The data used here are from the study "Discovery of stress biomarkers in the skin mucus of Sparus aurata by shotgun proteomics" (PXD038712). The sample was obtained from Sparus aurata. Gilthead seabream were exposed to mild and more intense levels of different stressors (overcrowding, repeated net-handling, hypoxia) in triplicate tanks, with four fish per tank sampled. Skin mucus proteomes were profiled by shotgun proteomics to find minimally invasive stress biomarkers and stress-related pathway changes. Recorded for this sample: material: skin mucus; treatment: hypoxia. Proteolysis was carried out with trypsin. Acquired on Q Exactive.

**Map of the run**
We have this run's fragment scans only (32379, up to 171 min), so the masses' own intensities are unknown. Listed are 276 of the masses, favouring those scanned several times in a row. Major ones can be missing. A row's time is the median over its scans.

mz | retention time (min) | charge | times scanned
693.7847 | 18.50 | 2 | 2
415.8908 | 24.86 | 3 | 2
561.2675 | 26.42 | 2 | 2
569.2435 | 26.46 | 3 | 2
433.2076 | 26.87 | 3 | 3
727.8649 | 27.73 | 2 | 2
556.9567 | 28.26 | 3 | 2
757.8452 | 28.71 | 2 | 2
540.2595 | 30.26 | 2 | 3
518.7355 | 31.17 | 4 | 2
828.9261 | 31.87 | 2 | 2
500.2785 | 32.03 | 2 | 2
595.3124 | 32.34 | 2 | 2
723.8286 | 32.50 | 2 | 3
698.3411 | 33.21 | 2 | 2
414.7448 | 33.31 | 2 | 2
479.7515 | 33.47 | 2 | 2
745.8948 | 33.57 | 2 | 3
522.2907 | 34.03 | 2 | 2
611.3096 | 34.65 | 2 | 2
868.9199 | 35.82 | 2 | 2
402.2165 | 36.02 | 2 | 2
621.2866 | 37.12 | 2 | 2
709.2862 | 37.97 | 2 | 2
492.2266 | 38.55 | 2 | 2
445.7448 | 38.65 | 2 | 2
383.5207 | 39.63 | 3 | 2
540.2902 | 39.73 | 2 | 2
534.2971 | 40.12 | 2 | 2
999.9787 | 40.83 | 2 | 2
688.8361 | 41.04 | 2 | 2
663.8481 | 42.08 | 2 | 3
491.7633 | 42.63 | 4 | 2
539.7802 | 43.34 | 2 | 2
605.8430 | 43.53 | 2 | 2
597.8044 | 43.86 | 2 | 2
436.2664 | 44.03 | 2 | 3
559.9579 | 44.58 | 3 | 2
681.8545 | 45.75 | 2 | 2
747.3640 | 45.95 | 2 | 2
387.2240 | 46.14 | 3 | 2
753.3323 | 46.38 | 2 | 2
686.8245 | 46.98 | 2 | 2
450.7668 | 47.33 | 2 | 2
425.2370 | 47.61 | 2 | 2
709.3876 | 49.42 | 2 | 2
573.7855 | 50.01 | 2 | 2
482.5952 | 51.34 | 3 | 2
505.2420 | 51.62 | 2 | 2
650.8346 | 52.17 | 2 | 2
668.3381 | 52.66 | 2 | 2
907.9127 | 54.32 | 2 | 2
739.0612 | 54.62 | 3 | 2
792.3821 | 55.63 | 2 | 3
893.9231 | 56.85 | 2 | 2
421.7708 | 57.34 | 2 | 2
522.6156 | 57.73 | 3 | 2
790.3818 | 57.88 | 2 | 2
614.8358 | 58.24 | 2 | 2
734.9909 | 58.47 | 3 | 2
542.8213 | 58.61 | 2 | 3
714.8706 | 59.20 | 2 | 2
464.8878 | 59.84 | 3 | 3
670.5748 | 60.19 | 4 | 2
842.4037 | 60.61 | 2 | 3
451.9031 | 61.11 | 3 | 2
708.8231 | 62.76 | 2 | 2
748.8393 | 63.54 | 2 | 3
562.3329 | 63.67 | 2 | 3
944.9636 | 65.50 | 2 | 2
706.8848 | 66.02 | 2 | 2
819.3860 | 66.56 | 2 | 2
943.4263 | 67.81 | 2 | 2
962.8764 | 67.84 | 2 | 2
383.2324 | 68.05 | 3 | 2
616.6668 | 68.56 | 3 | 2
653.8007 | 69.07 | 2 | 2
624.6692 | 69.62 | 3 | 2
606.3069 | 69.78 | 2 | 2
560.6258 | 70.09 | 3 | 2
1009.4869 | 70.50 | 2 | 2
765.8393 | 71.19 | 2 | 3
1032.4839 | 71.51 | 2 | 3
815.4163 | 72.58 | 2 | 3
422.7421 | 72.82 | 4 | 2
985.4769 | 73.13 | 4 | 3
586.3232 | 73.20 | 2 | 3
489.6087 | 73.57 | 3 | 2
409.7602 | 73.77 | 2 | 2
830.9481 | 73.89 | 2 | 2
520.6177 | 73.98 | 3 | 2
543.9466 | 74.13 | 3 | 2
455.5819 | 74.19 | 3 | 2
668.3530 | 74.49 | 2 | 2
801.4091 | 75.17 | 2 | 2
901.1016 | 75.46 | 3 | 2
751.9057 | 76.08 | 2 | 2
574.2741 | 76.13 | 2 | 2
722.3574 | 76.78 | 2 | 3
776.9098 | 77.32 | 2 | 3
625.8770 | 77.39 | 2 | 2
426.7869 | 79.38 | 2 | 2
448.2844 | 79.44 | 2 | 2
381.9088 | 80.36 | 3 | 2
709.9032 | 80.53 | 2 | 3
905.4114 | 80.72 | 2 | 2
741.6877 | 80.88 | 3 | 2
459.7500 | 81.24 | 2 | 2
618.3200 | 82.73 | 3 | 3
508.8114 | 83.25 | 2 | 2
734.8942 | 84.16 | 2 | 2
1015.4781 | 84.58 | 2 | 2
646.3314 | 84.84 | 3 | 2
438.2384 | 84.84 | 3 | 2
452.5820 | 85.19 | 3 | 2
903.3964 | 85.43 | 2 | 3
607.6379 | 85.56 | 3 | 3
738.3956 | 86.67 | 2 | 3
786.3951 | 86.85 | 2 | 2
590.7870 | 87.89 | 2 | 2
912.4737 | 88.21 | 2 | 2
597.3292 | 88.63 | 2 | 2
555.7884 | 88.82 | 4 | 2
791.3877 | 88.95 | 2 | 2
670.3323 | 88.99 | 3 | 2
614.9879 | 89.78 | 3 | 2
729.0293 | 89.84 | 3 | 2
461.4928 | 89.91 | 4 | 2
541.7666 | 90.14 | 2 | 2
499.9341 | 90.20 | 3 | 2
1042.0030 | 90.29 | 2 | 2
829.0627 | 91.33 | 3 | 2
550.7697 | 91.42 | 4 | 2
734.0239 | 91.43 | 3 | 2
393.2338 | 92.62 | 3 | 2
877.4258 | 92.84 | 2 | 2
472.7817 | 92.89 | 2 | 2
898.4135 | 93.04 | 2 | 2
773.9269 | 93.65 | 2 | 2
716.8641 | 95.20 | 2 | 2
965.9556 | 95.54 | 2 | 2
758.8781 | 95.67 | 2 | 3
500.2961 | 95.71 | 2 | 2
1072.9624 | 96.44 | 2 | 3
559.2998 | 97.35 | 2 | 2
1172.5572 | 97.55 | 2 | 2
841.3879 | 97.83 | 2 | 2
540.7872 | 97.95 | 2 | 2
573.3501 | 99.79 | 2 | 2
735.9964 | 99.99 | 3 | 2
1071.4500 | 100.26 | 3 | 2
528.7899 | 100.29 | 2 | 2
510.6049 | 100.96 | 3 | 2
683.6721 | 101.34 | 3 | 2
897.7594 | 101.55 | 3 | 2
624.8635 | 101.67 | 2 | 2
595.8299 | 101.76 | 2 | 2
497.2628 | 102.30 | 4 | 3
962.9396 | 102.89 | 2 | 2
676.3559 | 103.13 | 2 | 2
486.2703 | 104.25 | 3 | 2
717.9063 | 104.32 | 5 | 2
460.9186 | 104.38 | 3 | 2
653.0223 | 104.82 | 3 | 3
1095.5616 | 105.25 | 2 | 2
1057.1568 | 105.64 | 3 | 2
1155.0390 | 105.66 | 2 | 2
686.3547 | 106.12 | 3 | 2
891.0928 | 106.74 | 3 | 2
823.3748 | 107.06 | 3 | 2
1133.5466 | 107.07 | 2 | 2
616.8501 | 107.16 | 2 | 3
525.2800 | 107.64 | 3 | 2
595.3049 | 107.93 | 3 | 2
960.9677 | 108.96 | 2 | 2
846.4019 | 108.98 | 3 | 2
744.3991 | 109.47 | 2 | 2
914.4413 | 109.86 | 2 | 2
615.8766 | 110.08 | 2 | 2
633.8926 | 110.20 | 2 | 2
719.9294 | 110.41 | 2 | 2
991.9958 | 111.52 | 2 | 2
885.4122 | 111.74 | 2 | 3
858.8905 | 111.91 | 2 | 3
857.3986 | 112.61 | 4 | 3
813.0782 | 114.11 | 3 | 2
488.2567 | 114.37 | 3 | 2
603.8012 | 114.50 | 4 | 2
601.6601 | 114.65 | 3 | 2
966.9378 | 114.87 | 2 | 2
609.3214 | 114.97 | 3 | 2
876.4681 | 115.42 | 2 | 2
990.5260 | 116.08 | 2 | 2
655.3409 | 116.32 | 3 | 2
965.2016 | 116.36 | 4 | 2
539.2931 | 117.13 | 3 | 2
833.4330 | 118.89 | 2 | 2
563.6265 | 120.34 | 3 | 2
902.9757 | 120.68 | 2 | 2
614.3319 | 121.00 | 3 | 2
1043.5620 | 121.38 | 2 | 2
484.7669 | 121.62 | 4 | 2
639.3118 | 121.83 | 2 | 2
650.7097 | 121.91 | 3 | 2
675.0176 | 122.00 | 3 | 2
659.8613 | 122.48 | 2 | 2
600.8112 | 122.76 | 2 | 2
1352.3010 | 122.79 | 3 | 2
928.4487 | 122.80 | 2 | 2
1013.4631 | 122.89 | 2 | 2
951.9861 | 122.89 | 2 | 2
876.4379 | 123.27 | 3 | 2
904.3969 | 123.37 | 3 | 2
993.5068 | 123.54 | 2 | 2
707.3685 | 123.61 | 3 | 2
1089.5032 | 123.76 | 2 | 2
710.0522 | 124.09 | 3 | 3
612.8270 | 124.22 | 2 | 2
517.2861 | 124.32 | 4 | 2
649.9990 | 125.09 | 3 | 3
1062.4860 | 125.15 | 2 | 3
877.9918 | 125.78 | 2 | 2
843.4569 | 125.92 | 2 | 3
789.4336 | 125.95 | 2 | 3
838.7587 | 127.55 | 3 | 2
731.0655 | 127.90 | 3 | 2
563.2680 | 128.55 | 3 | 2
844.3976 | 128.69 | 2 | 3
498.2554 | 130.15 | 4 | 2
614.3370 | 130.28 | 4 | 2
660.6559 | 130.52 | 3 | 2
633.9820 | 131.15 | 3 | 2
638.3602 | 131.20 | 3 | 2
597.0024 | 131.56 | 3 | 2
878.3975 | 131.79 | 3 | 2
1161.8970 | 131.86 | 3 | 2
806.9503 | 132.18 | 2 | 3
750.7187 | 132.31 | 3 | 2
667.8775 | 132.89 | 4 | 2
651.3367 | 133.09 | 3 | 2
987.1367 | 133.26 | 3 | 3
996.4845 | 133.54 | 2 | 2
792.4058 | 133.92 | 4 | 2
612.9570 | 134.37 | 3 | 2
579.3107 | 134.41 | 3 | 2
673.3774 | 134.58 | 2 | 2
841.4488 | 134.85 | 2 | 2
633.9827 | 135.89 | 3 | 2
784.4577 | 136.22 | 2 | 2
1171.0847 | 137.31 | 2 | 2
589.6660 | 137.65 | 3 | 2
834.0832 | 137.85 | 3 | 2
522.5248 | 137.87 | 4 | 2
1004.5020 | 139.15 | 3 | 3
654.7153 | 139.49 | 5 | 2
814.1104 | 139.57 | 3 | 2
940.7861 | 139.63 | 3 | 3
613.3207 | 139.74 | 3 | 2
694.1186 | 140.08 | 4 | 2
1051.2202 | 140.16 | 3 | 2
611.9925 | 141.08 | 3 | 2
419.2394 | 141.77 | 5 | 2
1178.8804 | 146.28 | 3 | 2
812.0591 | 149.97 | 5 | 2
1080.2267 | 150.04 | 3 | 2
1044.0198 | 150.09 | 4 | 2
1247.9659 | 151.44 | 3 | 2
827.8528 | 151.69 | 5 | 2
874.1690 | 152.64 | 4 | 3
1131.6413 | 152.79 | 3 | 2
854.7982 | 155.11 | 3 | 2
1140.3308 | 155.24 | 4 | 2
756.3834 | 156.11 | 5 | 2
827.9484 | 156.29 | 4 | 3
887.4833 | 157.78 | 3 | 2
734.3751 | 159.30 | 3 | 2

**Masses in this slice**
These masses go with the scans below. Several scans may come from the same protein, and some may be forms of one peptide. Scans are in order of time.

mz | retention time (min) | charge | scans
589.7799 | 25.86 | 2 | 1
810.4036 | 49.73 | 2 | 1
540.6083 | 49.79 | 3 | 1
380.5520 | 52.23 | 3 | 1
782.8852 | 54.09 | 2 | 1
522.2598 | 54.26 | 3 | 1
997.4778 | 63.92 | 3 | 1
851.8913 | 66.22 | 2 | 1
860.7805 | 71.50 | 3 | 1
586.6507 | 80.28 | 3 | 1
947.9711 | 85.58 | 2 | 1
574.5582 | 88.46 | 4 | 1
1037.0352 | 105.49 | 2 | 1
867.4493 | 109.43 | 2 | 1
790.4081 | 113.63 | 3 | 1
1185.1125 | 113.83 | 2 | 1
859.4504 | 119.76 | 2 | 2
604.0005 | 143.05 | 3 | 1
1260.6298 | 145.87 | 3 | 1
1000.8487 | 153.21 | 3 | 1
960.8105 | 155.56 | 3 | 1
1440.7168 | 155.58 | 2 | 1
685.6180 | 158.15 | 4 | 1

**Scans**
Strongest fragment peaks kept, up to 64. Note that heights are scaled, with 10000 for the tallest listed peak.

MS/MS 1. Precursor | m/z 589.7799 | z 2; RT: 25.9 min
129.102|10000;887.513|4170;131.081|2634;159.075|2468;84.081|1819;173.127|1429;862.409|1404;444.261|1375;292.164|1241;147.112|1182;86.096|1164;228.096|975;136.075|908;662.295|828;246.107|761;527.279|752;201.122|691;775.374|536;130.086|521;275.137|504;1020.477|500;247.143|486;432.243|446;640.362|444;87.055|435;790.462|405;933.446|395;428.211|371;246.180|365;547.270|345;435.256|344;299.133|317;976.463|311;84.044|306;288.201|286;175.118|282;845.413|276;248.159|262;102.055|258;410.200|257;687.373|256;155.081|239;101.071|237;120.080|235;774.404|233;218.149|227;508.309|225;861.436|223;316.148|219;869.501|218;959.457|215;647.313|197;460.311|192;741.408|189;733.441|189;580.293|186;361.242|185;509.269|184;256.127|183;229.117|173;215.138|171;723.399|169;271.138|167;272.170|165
Candidates, best first: {"SASASLDDGEVK": "firm, 99%"}
Labelled peaks: y1 at 147.112; y2 at 246.180; y4 at 432.243; y5 at 547.270; y6 at 662.295; y7 at 775.374; y8 at 862.409; y9 at 933.446; y10 at 1020.477; b2 at 159.075; b3 at 246.107; y1-H2O at 129.102; y1-NH3 at 130.086; b3-H2O at 228.096; b4-H2O at 299.133; a2 at 131.081; int SLD at 316.148; imm E-H2O at 84.044; imm K-NH3 at 84.081; imm L/I at 86.096; imm E at 102.055

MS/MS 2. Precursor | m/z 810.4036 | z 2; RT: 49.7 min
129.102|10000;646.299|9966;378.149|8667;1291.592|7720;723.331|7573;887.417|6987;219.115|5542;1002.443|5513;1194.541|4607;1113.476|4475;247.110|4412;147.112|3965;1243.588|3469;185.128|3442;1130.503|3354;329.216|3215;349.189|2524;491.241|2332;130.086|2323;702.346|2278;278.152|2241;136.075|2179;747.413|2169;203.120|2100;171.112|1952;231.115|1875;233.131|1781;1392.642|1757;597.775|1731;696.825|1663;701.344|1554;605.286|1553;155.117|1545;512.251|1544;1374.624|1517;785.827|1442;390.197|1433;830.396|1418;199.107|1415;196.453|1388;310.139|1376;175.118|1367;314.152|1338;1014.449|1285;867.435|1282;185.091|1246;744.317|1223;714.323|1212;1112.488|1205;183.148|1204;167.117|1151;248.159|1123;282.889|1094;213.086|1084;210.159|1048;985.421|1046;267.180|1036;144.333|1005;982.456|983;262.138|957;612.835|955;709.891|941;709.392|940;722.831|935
Candidates, best first: {"KVTPPDDNQLYAMK": "good, 90%"}
Labelled peaks: y1 at 147.112; y2 at 278.152; y3 at 349.189; y4 at 512.251; y8 at 982.456; y10 at 1194.541; y10(2+) at 597.775; y11 at 1291.592; y11(2+) at 646.299; y12 at 1392.642; y12(2+) at 696.825; b3 at 329.216; y1-H2O at 129.102; y1-NH3 at 130.086; y12-H2O at 1374.624; b2-H2O at 210.159; int PPD at 310.139; imm Y at 136.075

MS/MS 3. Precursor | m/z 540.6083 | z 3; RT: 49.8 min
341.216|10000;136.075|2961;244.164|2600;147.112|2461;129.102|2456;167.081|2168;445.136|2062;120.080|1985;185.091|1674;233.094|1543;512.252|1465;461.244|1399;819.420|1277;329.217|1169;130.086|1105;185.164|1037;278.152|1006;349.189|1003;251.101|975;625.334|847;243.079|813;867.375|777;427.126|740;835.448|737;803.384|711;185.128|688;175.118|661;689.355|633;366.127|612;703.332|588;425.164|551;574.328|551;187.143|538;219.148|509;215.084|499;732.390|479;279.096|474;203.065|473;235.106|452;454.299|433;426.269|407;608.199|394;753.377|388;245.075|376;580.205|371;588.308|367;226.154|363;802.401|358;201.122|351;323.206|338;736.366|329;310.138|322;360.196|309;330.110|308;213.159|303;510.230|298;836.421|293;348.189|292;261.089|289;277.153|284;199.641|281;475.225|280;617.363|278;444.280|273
The same neutral mass as scan 2, at another charge and at about the same time. Recurring here: scan 2's b3, y1, y2, y3 and y4.
Candidates, best first: {"KVTPPDDNQLYAMK": "firm, 99%"}
Labelled peaks: y1 at 147.112; y2 at 278.152; y3 at 349.189; y4 at 512.252; y5 at 625.334; b3 at 329.217; b4 at 426.269; b7 at 753.377; y1-H2O at 129.102; y1-NH3 at 130.086; y6-NH3 at 736.366; int PPD at 310.138; int LYA at 348.189; int PPDD at 425.164; imm Y at 136.075

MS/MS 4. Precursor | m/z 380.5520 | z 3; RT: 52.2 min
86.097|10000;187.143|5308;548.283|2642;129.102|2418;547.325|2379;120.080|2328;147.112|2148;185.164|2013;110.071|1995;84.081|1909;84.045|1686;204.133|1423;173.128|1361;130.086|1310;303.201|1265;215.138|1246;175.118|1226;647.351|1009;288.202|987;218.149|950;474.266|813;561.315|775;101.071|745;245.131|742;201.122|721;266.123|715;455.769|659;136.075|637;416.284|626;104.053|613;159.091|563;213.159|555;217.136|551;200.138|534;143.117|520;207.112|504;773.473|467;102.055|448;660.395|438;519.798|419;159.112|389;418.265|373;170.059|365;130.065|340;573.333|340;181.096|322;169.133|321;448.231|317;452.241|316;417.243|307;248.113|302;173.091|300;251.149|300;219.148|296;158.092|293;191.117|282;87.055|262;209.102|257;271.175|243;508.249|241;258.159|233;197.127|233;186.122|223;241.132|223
Candidates, best first: {"TGAHLELSLAK": "fair, 70%", "TGAHIELSLAK": "speculative, 30%"}
The I/L forms fit the peaks equally well.
Labelled peaks (first sequence): y1 at 147.112; y2 at 218.149; y4 at 418.265; y6 at 660.395; y7 at 773.473; y8(2+) at 455.769; y10(2+) at 519.798; y1-H2O at 129.102; y1-NH3 at 130.086; y2-H2O at 200.138; y2-NH3 at 201.122; int GAH at 266.123; imm E-H2O at 84.045; imm K-NH3 at 84.081; imm L/I at 86.097; imm E at 102.055; imm H at 110.071

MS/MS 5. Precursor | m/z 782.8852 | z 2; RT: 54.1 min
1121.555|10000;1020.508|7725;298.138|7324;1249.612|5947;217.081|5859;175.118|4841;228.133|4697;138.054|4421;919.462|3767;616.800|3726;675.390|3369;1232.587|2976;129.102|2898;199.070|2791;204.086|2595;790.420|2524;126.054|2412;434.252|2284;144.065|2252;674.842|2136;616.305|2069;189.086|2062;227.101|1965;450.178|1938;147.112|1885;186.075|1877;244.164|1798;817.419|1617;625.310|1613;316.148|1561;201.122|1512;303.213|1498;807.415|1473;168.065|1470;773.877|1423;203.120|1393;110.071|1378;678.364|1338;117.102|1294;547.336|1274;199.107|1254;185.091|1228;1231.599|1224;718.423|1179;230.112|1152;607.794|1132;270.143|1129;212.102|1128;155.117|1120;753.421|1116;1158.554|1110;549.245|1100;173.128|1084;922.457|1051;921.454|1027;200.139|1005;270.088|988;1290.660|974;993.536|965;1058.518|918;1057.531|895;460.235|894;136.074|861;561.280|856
Candidates, best first: {"DTVQTTEDQIMKR": "firm, 99%"}
Labelled peaks: y1 at 175.118; y2 at 303.213; y3 at 434.252; y4 at 547.336; y5 at 675.390; y6 at 790.420; y7 at 919.462; y7(2+) at 460.235; y8 at 1020.508; y9 at 1121.555; y9(2+) at 561.280; y10 at 1249.612; y10(2+) at 625.310; y11(2+) at 674.842; b2 at 217.081; b3 at 316.148; y10-H2O at 1231.599; y10-NH3 at 1232.587; y10-H2O(2+) at 616.305; y10-NH3(2+) at 616.800; b2-H2O at 199.070; b3-H2O at 298.138; a2 at 189.086; precursor-H2O(2+) at 773.877; int TV-CO at 173.128; int VQ-CO at 200.139; int TV at 201.122; int QT-H2O at 212.102; int VQ at 228.133; int QT at 230.112

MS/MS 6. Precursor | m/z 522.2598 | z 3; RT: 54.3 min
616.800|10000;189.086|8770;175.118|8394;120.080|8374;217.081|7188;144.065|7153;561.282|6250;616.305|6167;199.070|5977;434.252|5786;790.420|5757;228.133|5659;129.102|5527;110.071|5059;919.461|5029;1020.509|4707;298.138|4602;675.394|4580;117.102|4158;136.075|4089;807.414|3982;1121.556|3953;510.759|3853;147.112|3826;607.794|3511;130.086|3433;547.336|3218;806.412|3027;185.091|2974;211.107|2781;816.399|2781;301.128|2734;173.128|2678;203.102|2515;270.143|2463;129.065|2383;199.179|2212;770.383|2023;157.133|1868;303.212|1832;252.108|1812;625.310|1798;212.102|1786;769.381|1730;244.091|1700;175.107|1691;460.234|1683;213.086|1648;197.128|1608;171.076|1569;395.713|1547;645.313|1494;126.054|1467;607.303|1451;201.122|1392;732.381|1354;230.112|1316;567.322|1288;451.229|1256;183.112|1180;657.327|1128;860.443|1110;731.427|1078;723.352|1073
Same neutral mass as scan 5, at another charge and at about the same time. Shared peaks include that scan's y5, y6, y7, y7(2+), y8, y9, y9(2+) and y10(2+).
Candidates, best first: {"DTVQTTEDQIMKR": "firm, 99%"}
Labelled peaks: y1 at 175.118; y2 at 303.212; y3 at 434.252; y4 at 547.336; y5 at 675.394; y6 at 790.420; y6(2+) at 395.713; y7 at 919.461; y7(2+) at 460.234; y8 at 1020.509; y8(2+) at 510.759; y9 at 1121.556; y9(2+) at 561.282; y10(2+) at 625.310; b2 at 217.081; y7-H2O(2+) at 451.229; y10-H2O(2+) at 616.305; y10-NH3(2+) at 616.800; b2-H2O at 199.070; b3-H2O at 298.138; a2 at 189.086; int TV-CO at 173.128; int TT-CO at 175.107; int TV-H2O at 183.112; int TT-H2O at 185.091; int TV at 201.122; int TT at 203.102; int QT-H2O at 212.102; int VQ at 228.133; int QT at 230.112; int DQ at 244.091

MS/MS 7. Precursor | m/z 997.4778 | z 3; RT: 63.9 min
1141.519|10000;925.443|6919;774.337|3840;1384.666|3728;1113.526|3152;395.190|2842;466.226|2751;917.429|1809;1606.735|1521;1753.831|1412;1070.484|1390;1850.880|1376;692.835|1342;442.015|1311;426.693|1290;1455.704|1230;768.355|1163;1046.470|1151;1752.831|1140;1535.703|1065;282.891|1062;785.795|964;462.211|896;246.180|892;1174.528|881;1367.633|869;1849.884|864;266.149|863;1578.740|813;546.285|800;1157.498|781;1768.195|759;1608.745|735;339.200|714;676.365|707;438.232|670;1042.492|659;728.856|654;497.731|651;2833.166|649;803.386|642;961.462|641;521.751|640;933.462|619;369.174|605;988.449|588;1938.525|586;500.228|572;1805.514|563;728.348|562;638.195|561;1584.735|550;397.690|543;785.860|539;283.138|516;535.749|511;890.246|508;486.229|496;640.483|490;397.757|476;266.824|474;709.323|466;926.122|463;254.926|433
Candidates, best first: {"FPEREDPQAAPPAEAPIQENGEANGEVK": "firm, 99%"}
Labelled peaks: y2 at 246.180; y5 at 546.285; y8 at 803.386; y9 at 917.429; y10 at 1046.470; y11 at 1174.528; y13 at 1384.666; y13(2+) at 692.835; y14 at 1455.704; y14(2+) at 728.348; y15 at 1584.735; y17 at 1752.831; y18 at 1849.884; y18(2+) at 925.443; b6 at 774.337; b8(2+) at 500.228; b9 at 1070.484; b9(2+) at 535.749; b10 at 1141.519; b14 at 1535.703; b14(2+) at 768.355; b15 at 1606.735; y11-NH3 at 1157.498; y13-NH3 at 1367.633; a9 at 1042.492; a10 at 1113.526; a15 at 1578.740; int APP at 266.149; int PIQ at 339.200; int PAEA at 369.174; int PPAE at 395.190; int PPAEA at 466.226; y17 13C at 1753.831; y18 13C at 1850.880

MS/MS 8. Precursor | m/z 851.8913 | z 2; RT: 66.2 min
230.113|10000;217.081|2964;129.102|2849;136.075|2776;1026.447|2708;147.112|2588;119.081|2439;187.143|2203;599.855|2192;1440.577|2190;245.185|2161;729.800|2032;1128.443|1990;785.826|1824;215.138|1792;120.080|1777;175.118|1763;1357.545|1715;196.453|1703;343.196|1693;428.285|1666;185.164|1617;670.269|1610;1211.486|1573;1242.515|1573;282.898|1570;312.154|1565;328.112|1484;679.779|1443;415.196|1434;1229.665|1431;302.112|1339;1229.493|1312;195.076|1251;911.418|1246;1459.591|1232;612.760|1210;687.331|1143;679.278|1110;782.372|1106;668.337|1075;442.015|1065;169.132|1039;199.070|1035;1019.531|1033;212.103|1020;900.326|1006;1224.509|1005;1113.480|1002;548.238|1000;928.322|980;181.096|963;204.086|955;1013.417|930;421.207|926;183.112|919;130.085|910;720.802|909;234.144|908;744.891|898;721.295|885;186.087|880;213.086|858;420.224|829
Candidates, best first: {"TQLSTHNEDSEDTLL": "firm, 99%"}
Labelled peaks: y2 at 245.185; b2 at 230.113; b3 at 343.196; b6 at 668.337; b7 at 782.372; b8 at 911.418; b9 at 1026.447; b10 at 1113.480; b11 at 1242.515; b12 at 1357.545; b12(2+) at 679.278; b13(2+) at 729.800; b2-H2O at 212.103; b2-NH3 at 213.086; b10-H2O(2+) at 548.238; b11-H2O at 1224.509; b11-H2O(2+) at 612.760; b12-H2O(2+) at 670.269; b13-H2O at 1440.577; b13-H2O(2+) at 720.802; b13-NH3(2+) at 721.295; b12(2+) 13C at 679.779

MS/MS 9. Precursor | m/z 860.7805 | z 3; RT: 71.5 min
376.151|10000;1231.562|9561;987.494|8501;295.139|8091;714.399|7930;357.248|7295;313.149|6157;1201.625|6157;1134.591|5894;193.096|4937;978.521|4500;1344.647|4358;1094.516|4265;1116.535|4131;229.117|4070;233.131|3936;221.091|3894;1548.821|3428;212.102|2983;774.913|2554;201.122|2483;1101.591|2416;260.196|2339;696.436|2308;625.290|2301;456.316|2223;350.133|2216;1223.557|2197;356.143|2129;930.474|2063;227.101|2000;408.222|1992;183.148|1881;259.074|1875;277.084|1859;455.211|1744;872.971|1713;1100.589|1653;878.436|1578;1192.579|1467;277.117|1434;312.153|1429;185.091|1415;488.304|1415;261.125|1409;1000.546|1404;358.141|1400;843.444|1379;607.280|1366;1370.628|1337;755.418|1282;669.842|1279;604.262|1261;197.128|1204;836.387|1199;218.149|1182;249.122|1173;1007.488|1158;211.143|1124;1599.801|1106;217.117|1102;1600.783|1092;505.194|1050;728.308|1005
Candidates, best first: {"PSQPSQPNPVPLHPETSTTEVPIK": "good, 90%"}
Labelled peaks: y2 at 260.196; y3 at 357.248; y4 at 456.316; y11 at 1201.625; y12(2+) at 669.842; y14 at 1548.821; y14(2+) at 774.913; y16(2+) at 872.971; y18(2+) at 978.521; y21(2+) at 1134.591; b2 at 185.091; b3 at 313.149; b6 at 625.290; b8 at 836.387; b3-H2O at 295.139; b6-H2O at 607.280; int PNPV at 408.222

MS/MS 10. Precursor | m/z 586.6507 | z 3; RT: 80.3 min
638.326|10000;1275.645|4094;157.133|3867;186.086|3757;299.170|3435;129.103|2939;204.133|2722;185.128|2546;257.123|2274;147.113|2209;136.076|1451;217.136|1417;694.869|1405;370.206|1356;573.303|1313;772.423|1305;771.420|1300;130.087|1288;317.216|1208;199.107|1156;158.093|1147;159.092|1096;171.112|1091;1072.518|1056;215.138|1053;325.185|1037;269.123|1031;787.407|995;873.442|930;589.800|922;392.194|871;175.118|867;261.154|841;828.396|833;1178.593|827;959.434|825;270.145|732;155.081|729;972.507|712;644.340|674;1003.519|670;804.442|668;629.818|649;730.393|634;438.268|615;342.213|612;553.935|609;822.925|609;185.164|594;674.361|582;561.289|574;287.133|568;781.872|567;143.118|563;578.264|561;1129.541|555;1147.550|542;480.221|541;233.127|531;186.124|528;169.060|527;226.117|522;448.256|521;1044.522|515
Candidates, best first: {"LANALPGPYRQEMLGK": "firm, 99%"}
Labelled peaks: y1 at 147.113; y2 at 204.133; y3 at 317.216; y4 at 448.256; y9(2+) at 561.289; y10 at 1178.593; y10(2+) at 589.800; y11 at 1275.645; y11(2+) at 638.326; y12(2+) at 694.869; y13(2+) at 730.393; y14(2+) at 787.407; y15(2+) at 822.925; b2 at 185.128; b3 at 299.170; b4 at 370.206; y1-H2O at 129.103; y1-NH3 at 130.087; y2-H2O at 186.124; y11-NH3(2+) at 629.818; a2 at 157.133; a4 at 342.213; int LG-CO at 143.118; int PG at 155.081; int AN-CO at 158.093; int LG at 171.112; int AN at 186.086; int ANA at 257.123; imm Y at 136.076

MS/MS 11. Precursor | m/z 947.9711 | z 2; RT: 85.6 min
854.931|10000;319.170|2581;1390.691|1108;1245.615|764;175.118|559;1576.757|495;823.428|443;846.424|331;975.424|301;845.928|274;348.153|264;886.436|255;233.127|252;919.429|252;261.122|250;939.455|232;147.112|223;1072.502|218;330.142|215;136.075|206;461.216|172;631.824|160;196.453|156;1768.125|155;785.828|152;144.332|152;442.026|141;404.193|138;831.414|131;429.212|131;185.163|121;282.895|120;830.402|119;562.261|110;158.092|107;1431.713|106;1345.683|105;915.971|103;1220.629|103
Candidates, best first: {"ADPYSVPARDYLIDGSR": "good, 90%"}
Labelled peaks: y1 at 175.118; y3 at 319.170; y7 at 823.428; y11(2+) at 631.824; y15(2+) at 854.931; b10 at 1072.502; b14 at 1576.757; y1-NH3 at 158.092; y8-NH3(2+) at 461.216; y11-NH3 at 1245.615; y13-NH3 at 1431.713; y15-H2O(2+) at 845.928; y15-NH3(2+) at 846.424; precursor-NH3(2+) at 939.455; int PY-CO at 233.127; int PY at 261.122; int PYS-H2O at 330.142; int PYS at 348.153; imm Y at 136.075

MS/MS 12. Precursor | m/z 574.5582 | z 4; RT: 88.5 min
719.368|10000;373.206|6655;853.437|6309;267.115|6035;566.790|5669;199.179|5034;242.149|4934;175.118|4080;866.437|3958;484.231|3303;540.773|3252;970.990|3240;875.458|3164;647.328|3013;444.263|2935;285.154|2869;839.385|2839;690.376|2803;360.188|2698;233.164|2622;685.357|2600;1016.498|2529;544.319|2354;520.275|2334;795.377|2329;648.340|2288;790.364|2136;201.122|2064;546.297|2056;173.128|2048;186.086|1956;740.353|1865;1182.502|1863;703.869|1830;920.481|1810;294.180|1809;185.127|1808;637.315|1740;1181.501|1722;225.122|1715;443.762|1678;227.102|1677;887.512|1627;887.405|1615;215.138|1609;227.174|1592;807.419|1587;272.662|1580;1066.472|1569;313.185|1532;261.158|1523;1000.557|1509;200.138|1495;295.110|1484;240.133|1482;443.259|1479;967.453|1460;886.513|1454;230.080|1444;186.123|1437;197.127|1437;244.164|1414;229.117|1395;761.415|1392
Candidates, best first: {"GAIITNIRTEHDVNIQFPEK": "good, 90%"}
Labelled peaks: y3 at 373.206; y4 at 520.275; y6 at 761.415; y7 at 875.458; y16(2+) at 970.990; y17(3+) at 685.357; b3 at 242.149
Probable second peptide in the scan: LQALLDFEEDGGEKR, charge 3, m/z 573.96; its peaks: y1 at 175.118; b3 at 313.185; y5 at 546.297; y7 at 790.364; y9 at 1066.472; y10 at 1181.501

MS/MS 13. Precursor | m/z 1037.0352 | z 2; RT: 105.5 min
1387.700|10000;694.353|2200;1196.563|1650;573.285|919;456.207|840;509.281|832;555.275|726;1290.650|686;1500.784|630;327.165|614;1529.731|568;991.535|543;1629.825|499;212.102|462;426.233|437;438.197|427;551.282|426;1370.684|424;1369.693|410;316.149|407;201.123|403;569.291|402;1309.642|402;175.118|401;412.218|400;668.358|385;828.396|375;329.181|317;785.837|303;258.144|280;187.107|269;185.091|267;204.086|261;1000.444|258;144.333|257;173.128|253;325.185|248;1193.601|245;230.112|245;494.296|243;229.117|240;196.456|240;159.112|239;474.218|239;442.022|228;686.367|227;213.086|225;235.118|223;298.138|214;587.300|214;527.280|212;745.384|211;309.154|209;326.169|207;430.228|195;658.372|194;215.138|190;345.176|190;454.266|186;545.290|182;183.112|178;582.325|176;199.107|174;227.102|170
Candidates, best first: {"TGVSVEIPPSDSSSETVILR": "good, 90%"}
Labelled peaks: y1 at 175.118; y9 at 991.535; y11 at 1193.601; y12 at 1290.650; y13 at 1387.700; y13(2+) at 694.353; y14 at 1500.784; y15 at 1629.825; b3 at 258.144; b4 at 345.176; b6 at 573.285; b7 at 686.367; y13-H2O at 1369.693; y13-NH3 at 1370.684; b4-H2O at 327.165; b5-H2O at 426.233; b6-H2O at 555.275; b7-H2O at 668.358; a6 at 545.290; a7 at 658.372; int VS-CO at 159.112; int TV-CO at 173.128; int TV-H2O at 183.112; int PS at 185.091; int VS at 187.107; int TV at 201.123; int VE at 229.117; int SVE-H2O at 298.138; int SVE at 316.149

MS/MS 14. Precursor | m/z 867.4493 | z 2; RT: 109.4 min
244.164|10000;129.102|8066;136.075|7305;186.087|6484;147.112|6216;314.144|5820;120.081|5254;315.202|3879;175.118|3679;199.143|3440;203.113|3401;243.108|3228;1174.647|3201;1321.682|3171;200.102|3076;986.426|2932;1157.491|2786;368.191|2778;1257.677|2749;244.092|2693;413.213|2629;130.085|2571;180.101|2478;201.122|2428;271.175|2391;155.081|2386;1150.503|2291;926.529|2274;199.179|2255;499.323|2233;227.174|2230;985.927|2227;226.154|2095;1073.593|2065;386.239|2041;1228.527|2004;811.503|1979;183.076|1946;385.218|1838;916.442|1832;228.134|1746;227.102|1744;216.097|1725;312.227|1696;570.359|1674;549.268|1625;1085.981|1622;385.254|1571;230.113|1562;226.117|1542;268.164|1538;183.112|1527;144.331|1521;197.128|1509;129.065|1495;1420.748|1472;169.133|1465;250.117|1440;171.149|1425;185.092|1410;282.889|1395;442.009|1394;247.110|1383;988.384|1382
Candidates, best first: {"AGGQVM[Oxidation]TFDQLALAAPK": "firm, 99%"}
Labelled peaks: y1 at 147.112; y2 at 244.164; y3 at 315.202; y4 at 386.239; y5 at 499.323; y6 at 570.359; y8 at 811.503; y9 at 926.529; y10 at 1073.593; y11 at 1174.647; y12 at 1321.682; y13 at 1420.748; b2 at 129.065; b3 at 186.087; b4 at 314.144; b5 at 413.213; y1-H2O at 129.102; y1-NH3 at 130.085; y2-H2O at 226.154; y12-CH4SO at 1257.677; a5 at 385.218; int GGQ at 243.108; imm F at 120.081

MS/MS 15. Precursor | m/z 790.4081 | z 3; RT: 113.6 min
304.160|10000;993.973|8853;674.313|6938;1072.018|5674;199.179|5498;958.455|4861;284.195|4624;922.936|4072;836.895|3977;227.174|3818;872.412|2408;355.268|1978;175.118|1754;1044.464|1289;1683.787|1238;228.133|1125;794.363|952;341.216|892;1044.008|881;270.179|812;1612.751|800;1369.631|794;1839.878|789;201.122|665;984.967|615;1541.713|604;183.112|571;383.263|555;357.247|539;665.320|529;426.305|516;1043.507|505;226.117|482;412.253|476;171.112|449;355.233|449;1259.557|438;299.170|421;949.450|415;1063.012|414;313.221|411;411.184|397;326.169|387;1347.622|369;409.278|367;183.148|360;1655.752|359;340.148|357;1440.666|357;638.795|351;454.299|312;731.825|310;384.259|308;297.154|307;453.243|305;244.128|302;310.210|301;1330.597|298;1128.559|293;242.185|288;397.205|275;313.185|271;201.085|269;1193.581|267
Candidates, best first: {"LLGVAATAPLDAPNRDEVFDER": "firm, 99%"}
Labelled peaks: y1 at 175.118; y2 at 304.160; y5 at 665.320; y6 at 794.363; y10(2+) at 638.795; y11 at 1347.622; y11(2+) at 674.313; y12(2+) at 731.825; y14(2+) at 836.895; y15(2+) at 872.412; y16(2+) at 922.936; y17(2+) at 958.455; y18(2+) at 993.973; y19(2+) at 1043.507; y20(2+) at 1072.018; y21(2+) at 1128.559; b2 at 227.174; b3 at 284.195; b4 at 383.263; b5 at 454.299; y10-NH3 at 1259.557; y11-NH3 at 1330.597; y14-NH3 at 1655.752; y17-H2O(2+) at 949.450; y18-H2O(2+) at 984.967; y20-H2O(2+) at 1063.012; a2 at 199.179; a4 at 355.268; a5 at 426.305; int LG at 171.112; int AAT-H2O at 226.117; int GVA at 228.133; int AAT at 244.128; int LGV at 270.179; int GVAA at 299.170; int PLD at 326.169; int LGVA at 341.216; int APLD at 397.205; y19(2+) 13C at 1044.008

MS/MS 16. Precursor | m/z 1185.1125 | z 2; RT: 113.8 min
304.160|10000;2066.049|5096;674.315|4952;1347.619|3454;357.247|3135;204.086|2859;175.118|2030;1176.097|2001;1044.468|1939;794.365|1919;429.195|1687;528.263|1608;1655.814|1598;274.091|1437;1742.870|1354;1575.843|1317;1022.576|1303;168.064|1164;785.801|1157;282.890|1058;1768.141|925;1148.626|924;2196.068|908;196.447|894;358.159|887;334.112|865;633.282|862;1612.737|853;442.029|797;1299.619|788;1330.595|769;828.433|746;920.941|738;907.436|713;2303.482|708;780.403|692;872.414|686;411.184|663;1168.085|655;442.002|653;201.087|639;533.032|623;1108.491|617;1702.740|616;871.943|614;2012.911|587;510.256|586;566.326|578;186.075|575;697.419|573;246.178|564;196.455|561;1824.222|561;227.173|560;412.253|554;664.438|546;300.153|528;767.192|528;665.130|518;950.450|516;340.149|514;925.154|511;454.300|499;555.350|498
Same neutral mass as scan 15, in a different charge state and at about the same time. Recurring here: scan 15's b2, b5, y1, y2, y6, y11, y11(2+) and y15(2+).
Candidates, best first: {"LLGVAATAPLDAPNRDEVFDER": "good, 90%"}
Labelled peaks: y1 at 175.118; y2 at 304.160; y6 at 794.365; y11 at 1347.619; y11(2+) at 674.315; y15(2+) at 872.414; b2 at 227.173; b5 at 454.300; b8 at 697.419; b11 at 1022.576; b16 at 1575.843; b20 at 2066.049; y11-NH3 at 1330.595; precursor-H2O(2+) at 1176.097; int LDA at 300.153

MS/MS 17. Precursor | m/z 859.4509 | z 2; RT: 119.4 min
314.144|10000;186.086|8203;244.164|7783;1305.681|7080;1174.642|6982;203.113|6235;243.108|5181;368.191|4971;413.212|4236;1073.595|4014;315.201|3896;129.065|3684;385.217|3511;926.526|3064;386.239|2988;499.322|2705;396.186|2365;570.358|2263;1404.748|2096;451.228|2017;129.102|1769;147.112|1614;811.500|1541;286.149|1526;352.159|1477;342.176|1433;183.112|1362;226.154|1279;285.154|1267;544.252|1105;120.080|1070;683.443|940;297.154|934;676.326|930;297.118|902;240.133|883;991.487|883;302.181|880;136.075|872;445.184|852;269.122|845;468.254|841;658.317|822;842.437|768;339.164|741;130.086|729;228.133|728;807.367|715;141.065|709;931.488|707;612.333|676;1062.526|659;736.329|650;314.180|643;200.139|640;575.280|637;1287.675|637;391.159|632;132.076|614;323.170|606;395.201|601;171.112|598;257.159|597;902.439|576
Relative to scan 14, the neutral mass is about 16.00 Da lighter. Recurring here: scan 14's y3, y4, y5, y6, y8, y9, y10 and y11. Moved by the same mass: scan 14's y12 to 1305.681, y13 to 1404.748.
Candidates, best first: {"AGGQVMTFDQLALAAPK": "firm, 99%"}
Labelled peaks: y1 at 147.112; y2 at 244.164; y3 at 315.201; y4 at 386.239; y5 at 499.322; y6 at 570.358; y7 at 683.443; y8 at 811.500; y9 at 926.526; y10 at 1073.595; y11 at 1174.642; y12 at 1305.681; y13 at 1404.748; b2 at 129.065; b3 at 186.086; b4 at 314.144; b5 at 413.212; b6 at 544.252; y1-H2O at 129.102; y1-NH3 at 130.086; y2-H2O at 226.154; y12-H2O at 1287.675; b4-NH3 at 297.118; b5-H2O at 395.201; b5-NH3 at 396.186; a4 at 286.149; a5 at 385.217; int QV-CO at 200.139; int QV at 228.133; int AAP at 240.133; int GGQ at 243.108; int GQV at 285.154; int GGQV at 342.176; int FDQ at 391.159; imm F at 120.080

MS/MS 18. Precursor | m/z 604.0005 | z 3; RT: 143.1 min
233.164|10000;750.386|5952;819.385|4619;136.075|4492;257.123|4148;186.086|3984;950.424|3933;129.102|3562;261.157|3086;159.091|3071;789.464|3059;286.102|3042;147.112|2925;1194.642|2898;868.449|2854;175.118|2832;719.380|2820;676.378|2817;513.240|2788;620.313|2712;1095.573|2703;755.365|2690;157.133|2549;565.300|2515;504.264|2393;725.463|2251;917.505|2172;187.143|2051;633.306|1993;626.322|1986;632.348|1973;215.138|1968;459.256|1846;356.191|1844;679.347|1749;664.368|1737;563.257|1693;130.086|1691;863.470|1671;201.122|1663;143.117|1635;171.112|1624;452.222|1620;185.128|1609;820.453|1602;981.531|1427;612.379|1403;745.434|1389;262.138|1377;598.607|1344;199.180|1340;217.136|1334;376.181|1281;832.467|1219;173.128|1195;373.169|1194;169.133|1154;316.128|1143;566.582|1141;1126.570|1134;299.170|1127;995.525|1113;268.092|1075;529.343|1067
Candidates, best first: {"FLGQAVVNLLELHDNK": "firm, 98%"}
Labelled peaks: y1 at 147.112; y3 at 376.181; y4 at 513.240; y4(2+) at 257.123; y5 at 626.322; y6 at 755.365; y7 at 868.449; y8 at 981.531; y9 at 1095.573; y10 at 1194.642; b2 at 261.157; y1-H2O at 129.102; y1-NH3 at 130.086; a2 at 233.164; int LGQ at 299.170; int GQAV at 356.191

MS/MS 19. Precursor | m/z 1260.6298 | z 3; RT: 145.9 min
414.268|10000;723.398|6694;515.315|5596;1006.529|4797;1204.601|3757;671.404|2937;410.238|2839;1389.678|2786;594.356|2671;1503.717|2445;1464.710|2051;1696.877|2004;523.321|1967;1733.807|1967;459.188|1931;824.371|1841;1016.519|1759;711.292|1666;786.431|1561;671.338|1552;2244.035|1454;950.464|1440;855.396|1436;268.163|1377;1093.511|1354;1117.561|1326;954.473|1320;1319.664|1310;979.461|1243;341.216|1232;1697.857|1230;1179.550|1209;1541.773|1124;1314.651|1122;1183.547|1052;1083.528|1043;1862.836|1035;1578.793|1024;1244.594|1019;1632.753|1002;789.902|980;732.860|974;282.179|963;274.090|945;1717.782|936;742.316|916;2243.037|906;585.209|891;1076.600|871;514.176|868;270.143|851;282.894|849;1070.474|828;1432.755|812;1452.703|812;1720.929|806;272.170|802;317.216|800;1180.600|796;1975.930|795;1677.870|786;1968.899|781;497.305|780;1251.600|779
Candidates, best first: {"PLAQIAEPWPTMELVQLETENGQSTTEDGVTPAVK": "firm, 99%"}
Labelled peaks: y3 at 317.216; y4 at 414.268; y5 at 515.315; y7 at 671.404; y8 at 786.431; y10 at 1016.519; y11 at 1117.561; y12 at 1204.601; y14 at 1389.678; y15 at 1503.717; y16 at 1632.753; y17 at 1733.807; y18 at 1862.836; y19 at 1975.930; b3 at 282.179; b4 at 410.238; b5 at 523.321; b6 at 594.356; b7 at 723.398; b9 at 1006.529; b13 at 1464.710; y5-H2O at 497.305; y13-H2O at 1314.651; y19-H2O(2+) at 979.461; y21-NH3(2+) at 1093.511; int PAV at 268.163; int TPA at 270.143; int LVQ at 341.216; int PTME at 459.188; int PTMELV at 671.338; int PWPTME at 742.316

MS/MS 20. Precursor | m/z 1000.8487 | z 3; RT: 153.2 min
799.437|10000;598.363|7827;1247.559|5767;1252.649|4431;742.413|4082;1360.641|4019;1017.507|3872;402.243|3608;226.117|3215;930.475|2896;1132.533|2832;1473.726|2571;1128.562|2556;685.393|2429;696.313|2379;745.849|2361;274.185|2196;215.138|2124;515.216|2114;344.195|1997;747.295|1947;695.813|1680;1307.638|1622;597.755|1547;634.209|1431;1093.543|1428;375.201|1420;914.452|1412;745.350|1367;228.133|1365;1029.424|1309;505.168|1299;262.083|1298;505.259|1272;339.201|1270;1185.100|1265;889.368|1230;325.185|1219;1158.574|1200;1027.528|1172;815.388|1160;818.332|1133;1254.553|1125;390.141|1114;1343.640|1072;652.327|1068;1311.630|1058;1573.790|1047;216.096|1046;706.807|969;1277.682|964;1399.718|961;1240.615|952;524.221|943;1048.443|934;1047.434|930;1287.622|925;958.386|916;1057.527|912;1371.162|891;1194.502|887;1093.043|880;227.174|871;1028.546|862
Candidates, best first: {"TILDDPSATLFQADLFPGALVYFGSDVK": "good, 90%"}
Labelled peaks: y5 at 505.259; y6 at 652.327; y7 at 815.388; y12 at 1252.649; y13 at 1399.718; b2 at 215.138; b10 at 1027.528

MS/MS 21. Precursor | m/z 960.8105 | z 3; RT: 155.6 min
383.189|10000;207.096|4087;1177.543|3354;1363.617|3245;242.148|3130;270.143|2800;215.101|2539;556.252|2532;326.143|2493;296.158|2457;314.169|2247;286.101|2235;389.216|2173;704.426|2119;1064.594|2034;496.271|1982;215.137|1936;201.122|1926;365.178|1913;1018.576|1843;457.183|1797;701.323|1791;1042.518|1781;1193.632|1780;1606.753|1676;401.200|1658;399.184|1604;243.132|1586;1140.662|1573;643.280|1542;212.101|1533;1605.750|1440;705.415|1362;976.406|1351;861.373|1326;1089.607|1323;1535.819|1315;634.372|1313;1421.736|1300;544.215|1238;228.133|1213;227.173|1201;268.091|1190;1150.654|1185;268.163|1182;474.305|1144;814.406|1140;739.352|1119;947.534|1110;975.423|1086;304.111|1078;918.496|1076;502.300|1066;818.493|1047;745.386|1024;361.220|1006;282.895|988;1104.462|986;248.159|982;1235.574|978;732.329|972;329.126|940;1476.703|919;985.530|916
Candidates, best first: {"GLAFIQDPDGYWIEILSPNNMVSITS": "good, 90%"}
Labelled peaks: y2 at 207.096; b3 at 242.148; b4 at 389.216; b5 at 502.300; b7 at 745.386; b11 at 1177.543; b12 at 1363.617; b13 at 1476.703; b14 at 1605.750; a4 at 361.220; a5 at 474.305; b14 13C at 1606.753
Probable second peptide in the scan: VIQGLYSGVTTVELDTLAAEIAATLTTK, charge 3, m/z 960.19; its peaks: y2 at 248.159; y6 at 634.372; y8 at 818.493; y9 at 947.534; y10 at 1018.576; y11 at 1089.607

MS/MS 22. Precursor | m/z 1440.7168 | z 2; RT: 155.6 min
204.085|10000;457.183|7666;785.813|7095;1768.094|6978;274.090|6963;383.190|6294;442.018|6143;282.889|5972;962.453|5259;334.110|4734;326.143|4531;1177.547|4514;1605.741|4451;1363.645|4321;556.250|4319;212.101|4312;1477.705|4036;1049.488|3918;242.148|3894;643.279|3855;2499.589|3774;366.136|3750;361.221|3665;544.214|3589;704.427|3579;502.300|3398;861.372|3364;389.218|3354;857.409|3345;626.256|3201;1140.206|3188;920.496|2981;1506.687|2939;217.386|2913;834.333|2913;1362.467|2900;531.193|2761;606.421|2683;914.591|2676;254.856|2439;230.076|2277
The same neutral mass as scan 21, at another charge and at about the same time. The peaks in common include that scan's b3, b4, b5, b11, b12 and b14.
Candidates, best first: {"GLAFIQDPDGYWIEILSPNNMVSITS": "good, 90%"}
Labelled peaks: y9 at 962.453; y10 at 1049.488; b3 at 242.148; b4 at 389.218; b5 at 502.300; b11 at 1177.547; b12 at 1363.645; b14 at 1605.741; a4 at 361.221

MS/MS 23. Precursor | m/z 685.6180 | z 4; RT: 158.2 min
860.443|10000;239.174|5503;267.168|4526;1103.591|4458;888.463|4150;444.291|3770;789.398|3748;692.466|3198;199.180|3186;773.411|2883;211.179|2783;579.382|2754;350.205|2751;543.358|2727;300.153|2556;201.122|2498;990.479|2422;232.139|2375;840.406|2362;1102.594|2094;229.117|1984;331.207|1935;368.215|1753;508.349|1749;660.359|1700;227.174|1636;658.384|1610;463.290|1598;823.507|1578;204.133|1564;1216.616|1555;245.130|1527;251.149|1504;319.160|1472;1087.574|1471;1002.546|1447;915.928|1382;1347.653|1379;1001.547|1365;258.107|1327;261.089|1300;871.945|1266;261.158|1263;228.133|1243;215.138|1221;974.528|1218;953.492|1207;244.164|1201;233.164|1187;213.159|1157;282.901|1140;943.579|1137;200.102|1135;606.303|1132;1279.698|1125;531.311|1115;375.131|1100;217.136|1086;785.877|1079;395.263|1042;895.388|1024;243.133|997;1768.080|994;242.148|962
Candidates, best first: {"APILLALMAGEAAGIMENISDDVIVGR": "firm, 99%"}
Labelled peaks: y2 at 232.139; y3 at 331.207; y4 at 444.291; y5 at 543.358; y6 at 658.384; y7 at 773.411; y8 at 860.443; y10 at 1087.574; y11 at 1216.616; y12 at 1347.653; b4 at 395.263; b5 at 508.349; b6 at 579.382; b7 at 692.466; b8 at 823.507; b14 at 1279.698; int AAG at 200.102; int AGI at 242.148; int AGE at 258.107; int MEN at 375.131

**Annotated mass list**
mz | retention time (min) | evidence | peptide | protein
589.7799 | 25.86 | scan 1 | SASASLDDGEVK | VAPB
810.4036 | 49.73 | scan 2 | KVTPPDDNQLYAMK | RPS6KA1
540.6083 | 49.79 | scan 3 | KVTPPDDNQLYAMK | RPS6KA1
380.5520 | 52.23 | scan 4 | TGAHLELSLAK (I or L uncertain) | HDLBP
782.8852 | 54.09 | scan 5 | DTVQTTEDQIMKR | VCL
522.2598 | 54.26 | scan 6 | DTVQTTEDQIMKR | VCL
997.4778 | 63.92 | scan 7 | FPEREDPQAAPPAEAPIQENGEANGEVK | HDLBP
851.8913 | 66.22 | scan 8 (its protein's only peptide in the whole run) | TQLSTHNEDSEDTLL | MAP3K6 (rests on one peptide)
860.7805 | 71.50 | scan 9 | PSQPSQPNPVPLHPETSTTEVPIK | aspscr1
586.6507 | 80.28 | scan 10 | LANALPGPYRQEMLGK | VCL
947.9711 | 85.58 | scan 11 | ADPYSVPARDYLIDGSR | VCL
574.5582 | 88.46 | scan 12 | GAIITNIRTEHDVNIQFPEK | HDLBP
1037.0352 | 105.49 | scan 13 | TGVSVEIPPSDSSSETVILR | HDLBP
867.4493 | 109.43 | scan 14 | AGGQVM[Oxidation]TFDQLALAAPK | RPL18
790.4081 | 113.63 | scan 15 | LLGVAATAPLDAPNRDEVFDER | VCL
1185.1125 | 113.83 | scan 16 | LLGVAATAPLDAPNRDEVFDER | VCL
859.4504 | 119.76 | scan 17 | AGGQVMTFDQLALAAPK | RPL18
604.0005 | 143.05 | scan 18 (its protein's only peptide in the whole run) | FLGQAVVNLLELHDNK | Rab-coupling-like protein (Q5EGS1) (rests on one peptide)
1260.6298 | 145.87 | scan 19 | PLAQIAEPWPTMELVQLETENGQSTTEDGVTPAVK | RPS6KA1
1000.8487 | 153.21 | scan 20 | TILDDPSATLFQADLFPGALVYFGSDVK | aspscr1
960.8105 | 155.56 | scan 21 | GLAFIQDPDGYWIEILSPNNMVSITS | GLO1
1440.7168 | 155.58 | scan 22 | GLAFIQDPDGYWIEILSPNNMVSITS | GLO1
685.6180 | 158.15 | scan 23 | APILLALMAGEAAGIMENISDDVIVGR | KDM1A

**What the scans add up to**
- Scans 2, 3 and 19: 2 peptides of Ribosomal protein S6 kinase (RPS6KA1, A0A671V8W9). These scans cover residues 2-36 and 99-112 of its 753 residues.
- Scans 4, 7, 12 and 13: 4 peptides of Vigilin (HDLBP, A0A671VJ82). These scans cover residues 115-125, 329-348, 913-940 and 1075-1094 of its 1274 residues.
- Scans 5, 6, 10, 11, 15 and 16: 4 peptides of Vinculin (VCL, A0A671YIS2). These scans cover residues 60-72, 97-113, 529-544 and 608-629 of its 1066 residues.
- Scans 9 and 20: 2 peptides of ASPSCR1 tether for SLC2A4, UBX domain containing (aspscr1, A0A671TLF3). These scans cover residues 199-222 and 496-523 of its 613 residues.